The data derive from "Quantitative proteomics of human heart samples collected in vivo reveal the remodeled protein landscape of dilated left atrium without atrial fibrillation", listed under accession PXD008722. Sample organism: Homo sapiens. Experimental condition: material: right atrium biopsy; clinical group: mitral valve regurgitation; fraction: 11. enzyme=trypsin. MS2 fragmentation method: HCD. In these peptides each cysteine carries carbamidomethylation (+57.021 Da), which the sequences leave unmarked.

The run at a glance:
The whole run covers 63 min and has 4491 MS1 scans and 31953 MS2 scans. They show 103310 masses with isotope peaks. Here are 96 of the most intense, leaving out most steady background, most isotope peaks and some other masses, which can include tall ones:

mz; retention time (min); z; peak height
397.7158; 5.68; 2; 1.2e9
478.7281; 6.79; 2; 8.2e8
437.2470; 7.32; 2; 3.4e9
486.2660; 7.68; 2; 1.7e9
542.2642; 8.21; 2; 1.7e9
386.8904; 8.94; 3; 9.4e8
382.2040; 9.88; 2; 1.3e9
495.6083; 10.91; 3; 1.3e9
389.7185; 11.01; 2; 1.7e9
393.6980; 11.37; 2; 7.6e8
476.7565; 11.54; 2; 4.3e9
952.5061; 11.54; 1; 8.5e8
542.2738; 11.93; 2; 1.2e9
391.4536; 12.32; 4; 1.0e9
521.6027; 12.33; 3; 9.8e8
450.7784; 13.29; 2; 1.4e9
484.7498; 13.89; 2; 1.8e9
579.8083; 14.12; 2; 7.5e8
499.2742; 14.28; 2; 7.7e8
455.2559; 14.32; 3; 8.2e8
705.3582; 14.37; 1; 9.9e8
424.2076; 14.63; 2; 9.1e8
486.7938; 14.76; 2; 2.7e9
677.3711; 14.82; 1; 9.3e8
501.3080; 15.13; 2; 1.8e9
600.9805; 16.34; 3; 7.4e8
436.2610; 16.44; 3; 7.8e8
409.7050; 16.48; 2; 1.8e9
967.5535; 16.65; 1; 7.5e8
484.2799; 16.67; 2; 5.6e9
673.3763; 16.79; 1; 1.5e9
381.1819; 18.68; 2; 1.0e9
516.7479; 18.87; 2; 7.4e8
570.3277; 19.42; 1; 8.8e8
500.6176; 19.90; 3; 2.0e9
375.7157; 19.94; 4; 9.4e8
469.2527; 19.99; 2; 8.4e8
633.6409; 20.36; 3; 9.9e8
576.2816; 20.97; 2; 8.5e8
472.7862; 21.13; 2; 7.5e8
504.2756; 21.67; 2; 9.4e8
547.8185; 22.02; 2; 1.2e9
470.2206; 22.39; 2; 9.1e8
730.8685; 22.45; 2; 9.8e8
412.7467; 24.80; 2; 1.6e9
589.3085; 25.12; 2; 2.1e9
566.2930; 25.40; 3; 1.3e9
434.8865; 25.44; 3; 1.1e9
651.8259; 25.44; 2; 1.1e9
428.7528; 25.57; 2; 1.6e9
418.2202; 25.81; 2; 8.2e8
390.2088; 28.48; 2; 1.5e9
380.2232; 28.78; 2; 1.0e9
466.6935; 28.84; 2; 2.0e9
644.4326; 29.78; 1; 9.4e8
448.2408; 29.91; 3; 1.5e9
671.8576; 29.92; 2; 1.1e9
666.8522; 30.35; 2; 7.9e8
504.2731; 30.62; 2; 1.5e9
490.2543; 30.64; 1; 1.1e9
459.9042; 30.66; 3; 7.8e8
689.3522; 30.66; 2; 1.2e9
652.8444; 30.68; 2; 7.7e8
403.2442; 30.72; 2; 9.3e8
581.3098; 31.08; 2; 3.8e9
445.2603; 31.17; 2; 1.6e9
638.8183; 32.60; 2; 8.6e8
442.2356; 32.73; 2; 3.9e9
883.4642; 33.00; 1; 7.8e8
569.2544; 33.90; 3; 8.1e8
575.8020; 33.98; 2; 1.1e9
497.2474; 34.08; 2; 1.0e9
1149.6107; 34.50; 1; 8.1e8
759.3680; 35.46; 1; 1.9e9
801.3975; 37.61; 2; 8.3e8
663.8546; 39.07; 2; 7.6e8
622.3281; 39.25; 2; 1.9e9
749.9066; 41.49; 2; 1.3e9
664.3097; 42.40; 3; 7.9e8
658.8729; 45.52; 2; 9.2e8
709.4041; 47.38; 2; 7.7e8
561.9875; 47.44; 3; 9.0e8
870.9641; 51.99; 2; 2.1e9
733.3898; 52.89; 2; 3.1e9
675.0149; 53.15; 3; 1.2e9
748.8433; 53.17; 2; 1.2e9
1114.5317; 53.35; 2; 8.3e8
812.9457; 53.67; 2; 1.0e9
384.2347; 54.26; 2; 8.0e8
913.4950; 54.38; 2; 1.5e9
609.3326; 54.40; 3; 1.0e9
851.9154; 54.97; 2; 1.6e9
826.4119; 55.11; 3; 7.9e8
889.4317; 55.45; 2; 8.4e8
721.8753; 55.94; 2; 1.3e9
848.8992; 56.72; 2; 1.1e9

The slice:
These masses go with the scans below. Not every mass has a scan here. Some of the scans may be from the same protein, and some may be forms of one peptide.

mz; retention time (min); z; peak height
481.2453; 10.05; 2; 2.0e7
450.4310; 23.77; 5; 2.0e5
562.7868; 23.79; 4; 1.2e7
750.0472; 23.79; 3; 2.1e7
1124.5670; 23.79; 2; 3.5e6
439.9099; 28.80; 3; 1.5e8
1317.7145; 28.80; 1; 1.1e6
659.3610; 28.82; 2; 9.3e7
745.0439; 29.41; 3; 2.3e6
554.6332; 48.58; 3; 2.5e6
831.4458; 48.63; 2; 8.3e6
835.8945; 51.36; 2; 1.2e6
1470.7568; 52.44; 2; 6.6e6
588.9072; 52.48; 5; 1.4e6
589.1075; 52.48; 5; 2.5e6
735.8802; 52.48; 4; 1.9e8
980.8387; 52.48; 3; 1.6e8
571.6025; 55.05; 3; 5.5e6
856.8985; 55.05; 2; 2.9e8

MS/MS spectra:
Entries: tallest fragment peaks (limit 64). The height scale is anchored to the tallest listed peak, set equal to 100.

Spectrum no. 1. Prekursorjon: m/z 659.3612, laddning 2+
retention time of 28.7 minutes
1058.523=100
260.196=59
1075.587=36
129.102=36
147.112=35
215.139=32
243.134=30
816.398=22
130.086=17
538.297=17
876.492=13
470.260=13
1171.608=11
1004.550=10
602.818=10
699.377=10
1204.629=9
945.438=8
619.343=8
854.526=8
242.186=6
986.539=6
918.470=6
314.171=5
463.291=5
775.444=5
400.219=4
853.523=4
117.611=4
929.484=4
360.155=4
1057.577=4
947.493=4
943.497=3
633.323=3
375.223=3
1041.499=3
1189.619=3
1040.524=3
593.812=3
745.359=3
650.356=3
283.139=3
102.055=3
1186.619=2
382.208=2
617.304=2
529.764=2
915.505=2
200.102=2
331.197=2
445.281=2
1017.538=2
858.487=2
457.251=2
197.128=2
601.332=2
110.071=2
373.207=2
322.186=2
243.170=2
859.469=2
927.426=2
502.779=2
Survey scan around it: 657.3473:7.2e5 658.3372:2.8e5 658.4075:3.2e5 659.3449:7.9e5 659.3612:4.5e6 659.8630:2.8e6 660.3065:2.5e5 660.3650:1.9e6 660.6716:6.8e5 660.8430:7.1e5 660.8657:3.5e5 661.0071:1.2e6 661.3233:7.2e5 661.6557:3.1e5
Match: LEAQTRPFDLK
How sure: very high, 99%
Protein: Myosin-7 (MYH7, P12883)
Peak identities:
102.055: imm. E
129.102: y1-H2O
130.086: y1-NH3
147.112: y1
200.102: int(AQ)
215.139: a2
242.186: y2-H2O
243.134: b2
243.170: y2-NH3
260.196: y2
314.171: b3
360.155: int(PFD)
375.223: y3
457.251: int(AQTR)
502.779: y8 2+
529.764: b9 2+
538.297: y9 2+
593.812: y10-H2O 2+
601.332: y5-H2O
602.818: y10 2+
619.343: y5
650.356: precursor-H2O 2+
699.377: b6
775.444: y6
858.487: y7-H2O
859.469: y7-NH3
876.492: y7
915.505: a8
943.497: b8
986.539: y8-H2O
1004.550: y8
1041.499: b9-NH3
1057.577: y9-H2O
1058.523: b9
1075.587: y9
1171.608: b10
1186.619: y10-H2O
1204.629: y10

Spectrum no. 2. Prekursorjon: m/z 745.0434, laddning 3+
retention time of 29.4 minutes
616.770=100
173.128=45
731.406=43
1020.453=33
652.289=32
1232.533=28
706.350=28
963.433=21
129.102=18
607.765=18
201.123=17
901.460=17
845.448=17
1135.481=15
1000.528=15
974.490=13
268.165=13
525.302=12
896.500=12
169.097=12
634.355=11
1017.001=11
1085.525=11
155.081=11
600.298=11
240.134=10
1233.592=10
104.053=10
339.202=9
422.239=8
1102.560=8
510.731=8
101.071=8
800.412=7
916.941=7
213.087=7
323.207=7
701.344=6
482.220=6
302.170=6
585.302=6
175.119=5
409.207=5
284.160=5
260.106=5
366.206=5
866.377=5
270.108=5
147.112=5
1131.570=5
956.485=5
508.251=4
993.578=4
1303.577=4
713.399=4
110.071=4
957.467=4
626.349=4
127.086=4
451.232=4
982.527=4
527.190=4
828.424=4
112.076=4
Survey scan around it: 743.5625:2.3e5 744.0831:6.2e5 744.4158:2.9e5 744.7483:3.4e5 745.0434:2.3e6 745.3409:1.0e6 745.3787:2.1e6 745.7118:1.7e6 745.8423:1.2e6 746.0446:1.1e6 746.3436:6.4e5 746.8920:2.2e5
Match: TVTVKEDQVMQQ[+0.9840]NPPKFDK
How sure: high, 95%
Also possible: TVTVKEDQVMQQN[+0.9840]PPKFDK, very low, 5%
The site of the modification is ambiguous.
Protein: Myosin-7 (MYH7, P12883)
Peak identities (best match):
101.071: imm. Q
104.053: imm. M
129.102: y1-H2O
147.112: y1
173.128: a2
201.123: b2
284.160: b3-H2O
302.170: b3
323.207: int(PPK)
366.206: y6 2+
409.207: y3
451.232: b8 2+
585.302: int(PPKFD)
634.355: y5
713.399: y6-H2O
731.406: y6
828.424: y7-NH3
845.448: y7
901.460: b8
916.941: y15 2+
956.485: y8-H2O
957.467: y8-NH3
974.490: y8
1000.528: b9
1017.001: y17 2+
1085.525: y9-NH3
1131.570: b10
1233.592: y10

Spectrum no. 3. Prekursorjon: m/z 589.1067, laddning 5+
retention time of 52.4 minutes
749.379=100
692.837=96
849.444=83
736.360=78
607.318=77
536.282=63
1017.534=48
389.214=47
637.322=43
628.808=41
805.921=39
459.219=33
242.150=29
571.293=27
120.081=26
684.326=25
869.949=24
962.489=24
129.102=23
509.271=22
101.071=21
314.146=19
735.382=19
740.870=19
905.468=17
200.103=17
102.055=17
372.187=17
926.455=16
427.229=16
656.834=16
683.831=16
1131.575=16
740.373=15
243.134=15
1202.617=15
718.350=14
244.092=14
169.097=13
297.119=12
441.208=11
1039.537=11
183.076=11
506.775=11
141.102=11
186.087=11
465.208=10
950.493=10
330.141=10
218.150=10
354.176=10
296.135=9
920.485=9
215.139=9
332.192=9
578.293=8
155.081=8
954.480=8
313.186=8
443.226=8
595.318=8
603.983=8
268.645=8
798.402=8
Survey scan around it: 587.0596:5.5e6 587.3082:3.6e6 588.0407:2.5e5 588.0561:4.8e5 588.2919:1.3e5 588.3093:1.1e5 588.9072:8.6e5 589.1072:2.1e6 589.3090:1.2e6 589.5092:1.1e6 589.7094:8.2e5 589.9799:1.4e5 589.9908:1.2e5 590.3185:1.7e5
Match: KDQSPGKGTLEDQIIQANPALEAFGNAK via the M+1 peak
How sure: very high, 99%
Protein: Myosin-7 (MYH7, P12883)
Peak identities:
101.071: imm. Q
102.055: imm. E
120.081: imm. F
129.102: y1-H2O
141.102: int(PA-CO)
155.081: int(PG)
169.097: int(PA)
186.087: int(AN)
200.103: int(QA)
215.139: int(TL)
218.150: y2
242.150: int(QI)
243.134: int(LE)
244.092: int(DQ)
268.645: y5 2+
313.186: int(IQA)
314.146: int(QAN)
332.192: y3
354.176: b3-H2O
372.187: b3
389.214: y4
427.229: int(IQAN)
441.208: b4-H2O
459.219: b4
506.775: b10 2+
509.271: y10 2+
536.282: y5
571.293: b11 2+
603.983: b17 3+
607.318: y6
628.808: b12 2+
656.834: y13-H2O 2+
683.831: b13-H2O 2+
684.326: b13-NH3 2+
692.837: b13 2+
718.350: y7-H2O
736.360: y7
740.373: b14-H2O 2+
740.870: b14-NH3 2+
749.379: b14 2+
798.402: b8
805.921: b15 2+
849.444: y8
869.949: b16 2+
905.468: b17 2+
920.485: y9
962.489: b18 2+
1017.534: y10
1131.575: y11
1202.617: y12

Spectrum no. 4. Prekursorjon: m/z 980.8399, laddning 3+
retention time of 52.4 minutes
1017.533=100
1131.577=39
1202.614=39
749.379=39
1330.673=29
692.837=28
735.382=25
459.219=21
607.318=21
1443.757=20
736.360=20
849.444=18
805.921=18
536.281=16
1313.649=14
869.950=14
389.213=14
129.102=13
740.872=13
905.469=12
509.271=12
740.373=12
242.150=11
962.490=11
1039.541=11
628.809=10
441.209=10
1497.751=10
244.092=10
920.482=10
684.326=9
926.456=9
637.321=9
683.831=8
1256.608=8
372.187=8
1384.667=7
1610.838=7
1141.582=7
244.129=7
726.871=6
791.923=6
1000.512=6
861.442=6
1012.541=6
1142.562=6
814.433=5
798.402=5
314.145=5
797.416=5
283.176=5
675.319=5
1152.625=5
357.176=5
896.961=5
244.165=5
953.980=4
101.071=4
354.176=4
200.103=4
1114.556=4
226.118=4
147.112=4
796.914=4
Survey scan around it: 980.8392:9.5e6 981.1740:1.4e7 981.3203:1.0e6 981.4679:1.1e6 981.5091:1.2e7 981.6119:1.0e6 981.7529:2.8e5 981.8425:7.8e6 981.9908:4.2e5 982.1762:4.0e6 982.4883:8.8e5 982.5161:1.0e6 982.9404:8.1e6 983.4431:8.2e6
Match: KDQSPGKGTLEDQIIQANPALEAFGNAK
How sure: very high, 99%
Protein: Myosin-7 (MYH7, P12883)
Peak identities:
101.071: imm. Q
129.102: y1-H2O
147.112: y1
200.103: int(QA)
226.118: b2-H2O
242.150: int(QI)
244.092: int(DQ)
244.129: b2
283.176: int(PGK)
314.145: int(QAN)
354.176: b3-H2O
357.176: int(DQI)
372.187: b3
389.213: y4
441.209: b4-H2O
459.219: b4
509.271: y10 2+
536.281: y5
607.318: y6
628.809: b12 2+
683.831: b13-H2O 2+
684.326: b13-NH3 2+
692.837: b13 2+
736.360: y7
740.373: b14-H2O 2+
740.872: b14-NH3 2+
749.379: b14 2+
796.914: b15-H2O 2+
797.416: b15-H2O 2+ isotope
798.402: b8
805.921: b15 2+
849.444: y8
861.442: b16-NH3 2+
869.950: b16 2+
896.961: b17-NH3 2+
905.469: b17 2+
920.482: y9
953.980: b18-NH3 2+
962.490: b18 2+
1000.512: y10-NH3
1012.541: b10
1017.533: y10
1114.556: y11-NH3
1131.577: y11
1141.582: b11
1202.614: y12
1256.608: b12
1313.649: y13-NH3
1330.673: y13
1384.667: b13
1443.757: y14
1497.751: b14
1610.838: b15

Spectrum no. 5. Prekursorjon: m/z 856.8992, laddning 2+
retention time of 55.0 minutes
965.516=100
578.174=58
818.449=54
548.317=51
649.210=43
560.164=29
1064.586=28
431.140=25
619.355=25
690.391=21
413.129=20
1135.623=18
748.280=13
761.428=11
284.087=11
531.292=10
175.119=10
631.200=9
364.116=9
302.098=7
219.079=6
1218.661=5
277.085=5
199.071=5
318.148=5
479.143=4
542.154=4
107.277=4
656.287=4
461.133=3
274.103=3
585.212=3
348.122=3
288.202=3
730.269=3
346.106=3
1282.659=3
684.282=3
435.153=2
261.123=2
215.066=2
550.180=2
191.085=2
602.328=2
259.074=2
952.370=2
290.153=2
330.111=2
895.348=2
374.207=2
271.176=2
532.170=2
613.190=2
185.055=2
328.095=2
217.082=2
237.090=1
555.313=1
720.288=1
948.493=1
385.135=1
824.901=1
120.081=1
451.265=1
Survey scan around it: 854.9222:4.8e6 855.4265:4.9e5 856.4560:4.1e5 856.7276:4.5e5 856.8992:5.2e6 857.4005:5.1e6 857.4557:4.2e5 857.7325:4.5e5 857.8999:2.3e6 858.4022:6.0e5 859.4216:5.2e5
Match: [+42.0106]-GDSEM[+15.9949]AVFGAAAPYLR
How sure: very high, 99%
Protein: Myosin-7 (MYH7, P12883)
Peak identities:
120.081: imm. F
175.119: y1
191.085: int(M[+15.9949]A-CO)
199.071: int(SE-H2O)
215.066: b2
217.082: int(SE)
219.079: int(M[+15.9949]A)
259.074: int(EM[+15.9949]-H2O)
261.123: int(PY)
271.176: y2-NH3
274.103: a3
277.085: int(EM[+15.9949])
284.087: b3-H2O
288.202: y2
302.098: b3
318.148: int(M[+15.9949]AV)
330.111: int(EM[+15.9949]A-H2O)
346.106: int(SEM[+15.9949]-H2O)
348.122: int(EM[+15.9949]A)
364.116: int(SEM[+15.9949])
374.207: int(PYL)
413.129: b4-H2O
431.140: b4
435.153: int(SEM[+15.9949]A)
451.265: y3
479.143: int(DSEM[+15.9949])
531.292: y4-NH3
548.317: y4
550.180: a5
560.164: b5-H2O
578.174: b5
585.212: b6-CH4SO
602.328: y5-NH3
619.355: y5
631.200: b6-H2O
649.210: b6
684.282: b7-CH4SO
690.391: y6
720.288: a7
730.269: b7-H2O
748.280: b7
761.428: y7
818.449: y8
824.901: precursor-CH4SO 2+
895.348: b8
948.493: y9-NH3
952.370: b9
965.516: y9
1064.586: y10
1135.623: y11
1218.661: y12-CH4SO
1282.659: y12

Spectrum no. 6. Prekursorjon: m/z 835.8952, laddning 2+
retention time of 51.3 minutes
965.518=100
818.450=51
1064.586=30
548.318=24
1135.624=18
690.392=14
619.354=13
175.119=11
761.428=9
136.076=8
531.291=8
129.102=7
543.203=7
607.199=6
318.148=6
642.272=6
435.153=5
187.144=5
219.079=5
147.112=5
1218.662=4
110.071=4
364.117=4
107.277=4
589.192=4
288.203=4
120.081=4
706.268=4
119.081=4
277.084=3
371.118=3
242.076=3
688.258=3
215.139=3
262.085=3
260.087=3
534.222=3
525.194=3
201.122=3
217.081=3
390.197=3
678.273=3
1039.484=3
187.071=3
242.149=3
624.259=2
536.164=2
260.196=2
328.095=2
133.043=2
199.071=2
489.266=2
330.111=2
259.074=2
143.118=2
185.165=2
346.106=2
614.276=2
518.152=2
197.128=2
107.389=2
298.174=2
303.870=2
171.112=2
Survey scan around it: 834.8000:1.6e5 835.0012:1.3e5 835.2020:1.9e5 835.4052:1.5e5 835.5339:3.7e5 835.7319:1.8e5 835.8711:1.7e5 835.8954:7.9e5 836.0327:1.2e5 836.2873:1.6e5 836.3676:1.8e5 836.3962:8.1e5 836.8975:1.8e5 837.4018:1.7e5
Relative to scan 5, this peptide measures about 42.01 Da lighter. Shared peaks include scan 5's y4, y5, y6, y7, y8, y9, y10 and y11. Shifted by that mass: that scan's b3 to 260.087, b5 to 536.164, b6 to 607.199, b7 to 706.268.
Match: GDSEM[+15.9949]AVFGAAAPYLR
How sure: very high, 99%
Protein: Myosin-7 (MYH7, P12883)
Peak identities:
120.081: imm. F
136.076: imm. Y
143.118: int(AV-CO)
171.112: int(AV)
175.119: y1
199.071: int(SE-H2O)
217.081: int(SE)
219.079: int(M[+15.9949]A)
242.076: b3-H2O
259.074: int(EM[+15.9949]-H2O)
260.087: b3
277.084: int(EM[+15.9949])
288.203: y2
318.148: int(M[+15.9949]AV)
346.106: int(SEM[+15.9949]-H2O)
364.117: int(SEM[+15.9949])
371.118: b4-H2O
435.153: int(SEM[+15.9949]A)
518.152: b5-H2O
531.291: y4-NH3
536.164: b5
543.203: b6-CH4SO
548.318: y4
589.192: b6-H2O
607.199: b6
619.354: y5
642.272: b7-CH4SO
678.273: a7
688.258: b7-H2O
690.392: y6
706.268: b7
761.428: y7
818.450: y8
965.518: y9
1064.586: y10
1135.624: y11
1218.662: y12-CH4SO

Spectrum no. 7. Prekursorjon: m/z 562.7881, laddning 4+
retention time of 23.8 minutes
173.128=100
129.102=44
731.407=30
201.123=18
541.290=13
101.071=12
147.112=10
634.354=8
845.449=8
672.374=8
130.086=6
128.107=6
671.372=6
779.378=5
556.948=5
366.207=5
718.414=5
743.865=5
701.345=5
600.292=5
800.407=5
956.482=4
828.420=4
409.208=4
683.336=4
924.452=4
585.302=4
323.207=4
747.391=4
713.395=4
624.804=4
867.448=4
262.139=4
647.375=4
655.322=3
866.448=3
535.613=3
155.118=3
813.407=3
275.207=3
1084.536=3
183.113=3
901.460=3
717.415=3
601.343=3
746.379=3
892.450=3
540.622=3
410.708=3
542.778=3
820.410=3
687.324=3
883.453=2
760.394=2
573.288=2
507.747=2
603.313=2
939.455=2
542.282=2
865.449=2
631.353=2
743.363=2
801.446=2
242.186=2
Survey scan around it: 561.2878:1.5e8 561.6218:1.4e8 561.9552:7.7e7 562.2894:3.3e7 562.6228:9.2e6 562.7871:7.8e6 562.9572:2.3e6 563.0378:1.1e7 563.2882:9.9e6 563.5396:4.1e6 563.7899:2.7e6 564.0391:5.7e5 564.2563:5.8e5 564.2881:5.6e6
Relative to scan 2, this peptide measures about 15.01 Da heavier. Recurring here: that scan's b2, b8, y1, y3, y5, y6, y6 2+ and y7. Moved by the same mass, divided by the ion's charge: that scan's y15 2+ to 924.452.
Match: TVTVKEDQVM[+15.9949]QQNPPKFDK
How sure: very high, 99%
Protein: Myosin-7 (MYH7, P12883)
Peak identities:
101.071: imm. Q
129.102: y1-H2O
130.086: y1-NH3
147.112: y1
173.128: a2
183.113: b2-H2O
201.123: b2
262.139: y2
323.207: int(PPK)
366.207: y6 2+
409.208: y3
542.282: y9-H2O 2+
542.778: y9-NH3 2+
585.302: int(PPKFD)
624.804: y10 2+
634.354: y5
683.336: y17 3+
701.345: b18 3+
713.395: y6-H2O
731.407: y6
828.420: y7-NH3
845.449: y7
883.453: b8-H2O
892.450: y15-CH4SO 2+
901.460: b8
924.452: y15 2+
956.482: y8-NH3
1084.536: y9-NH3

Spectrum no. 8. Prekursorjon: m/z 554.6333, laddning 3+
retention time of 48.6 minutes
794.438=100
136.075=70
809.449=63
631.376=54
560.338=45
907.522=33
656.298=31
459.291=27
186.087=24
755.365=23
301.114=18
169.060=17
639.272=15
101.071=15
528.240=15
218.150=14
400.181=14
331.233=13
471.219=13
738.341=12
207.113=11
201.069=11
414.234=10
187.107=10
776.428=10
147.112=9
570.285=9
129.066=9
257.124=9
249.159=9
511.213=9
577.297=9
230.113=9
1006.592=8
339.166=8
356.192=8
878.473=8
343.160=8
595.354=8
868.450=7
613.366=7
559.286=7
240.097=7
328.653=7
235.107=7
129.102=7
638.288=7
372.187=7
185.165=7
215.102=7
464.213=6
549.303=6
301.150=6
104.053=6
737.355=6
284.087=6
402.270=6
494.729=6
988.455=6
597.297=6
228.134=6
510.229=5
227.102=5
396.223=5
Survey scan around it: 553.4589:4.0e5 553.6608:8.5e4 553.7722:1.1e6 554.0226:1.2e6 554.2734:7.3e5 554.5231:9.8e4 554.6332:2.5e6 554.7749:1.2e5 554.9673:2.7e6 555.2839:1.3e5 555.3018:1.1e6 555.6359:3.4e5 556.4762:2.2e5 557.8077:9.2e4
Match: GQN[+0.9840]VQQVIYATGALAK
How sure: very high, 98%
Protein: Myosin-7 (MYH7, P12883)
Peak identities:
101.071: imm. Q
129.066: int(GA)
129.102: y1-H2O
136.075: imm. Y
147.112: y1
169.060: b2-NH3
186.087: b2
187.107: int(N[+0.9840]V-CO)
207.113: int(YA-CO)
215.102: int(N[+0.9840]V)
218.150: y2
228.134: int(VQ)
230.113: int(ATG)
235.107: int(YA)
257.124: int(QQ)
284.087: b3-NH3
301.114: b3
301.150: int(ATGA)
331.233: y3
343.160: int(QN[+0.9840]V)
356.192: int(VQQ)
372.187: a4
400.181: b4
402.270: y4
459.291: y5
471.219: int(QN[+0.9840]VQ)
510.229: b5-H2O
511.213: b5-NH3
528.240: b5
560.338: y6
613.366: y7-H2O
631.376: y7
638.288: b6-H2O
639.272: b6-NH3
656.298: b6
737.355: b7-H2O
738.341: b7-NH3
755.365: b7
776.428: y8-H2O
794.438: y8
868.450: b8
907.522: y9
1006.592: y10

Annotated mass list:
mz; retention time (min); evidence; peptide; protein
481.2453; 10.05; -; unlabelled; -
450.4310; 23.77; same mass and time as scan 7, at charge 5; TVTVKEDQVM[+15.9949]QQNPPKFDK; MYH7
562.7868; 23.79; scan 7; TVTVKEDQVM[+15.9949]QQNPPKFDK; MYH7
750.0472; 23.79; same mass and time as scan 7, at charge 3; TVTVKEDQVM[+15.9949]QQNPPKFDK; MYH7
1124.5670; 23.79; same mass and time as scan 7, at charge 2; TVTVKEDQVM[+15.9949]QQNPPKFDK; MYH7
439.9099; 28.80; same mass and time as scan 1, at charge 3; LEAQTRPFDLK; MYH7
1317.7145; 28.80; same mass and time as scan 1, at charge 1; LEAQTRPFDLK; MYH7
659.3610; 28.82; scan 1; LEAQTRPFDLK; MYH7
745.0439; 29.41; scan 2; TVTVKEDQVMQQ[+0.9840]NPPKFDK (site uncertain); MYH7
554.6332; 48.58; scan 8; GQN[+0.9840]VQQVIYATGALAK; MYH7
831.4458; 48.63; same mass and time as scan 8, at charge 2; GQN[+0.9840]VQQVIYATGALAK; MYH7
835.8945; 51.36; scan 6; GDSEM[+15.9949]AVFGAAAPYLR; MYH7
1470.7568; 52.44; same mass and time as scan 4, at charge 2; KDQSPGKGTLEDQIIQANPALEAFGNAK; MYH7
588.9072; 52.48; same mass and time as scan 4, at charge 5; KDQSPGKGTLEDQIIQANPALEAFGNAK; MYH7
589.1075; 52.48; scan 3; KDQSPGKGTLEDQIIQANPALEAFGNAK via the M+1 peak; MYH7
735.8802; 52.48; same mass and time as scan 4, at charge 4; KDQSPGKGTLEDQIIQANPALEAFGNAK; MYH7
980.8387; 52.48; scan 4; KDQSPGKGTLEDQIIQANPALEAFGNAK; MYH7
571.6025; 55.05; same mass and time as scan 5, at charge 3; [+42.0106]-GDSEM[+15.9949]AVFGAAAPYLR; MYH7
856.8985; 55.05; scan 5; [+42.0106]-GDSEM[+15.9949]AVFGAAAPYLR; MYH7

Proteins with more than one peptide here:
- Scans 1, 2, 3, 4, 5, 6, 7 and 8: 5 peptides of Myosin-7 (MYH7, P12883). These scans cover residues 2-17, 24-34, 68-86, 207-234 and 414-429 of its 1935 residues.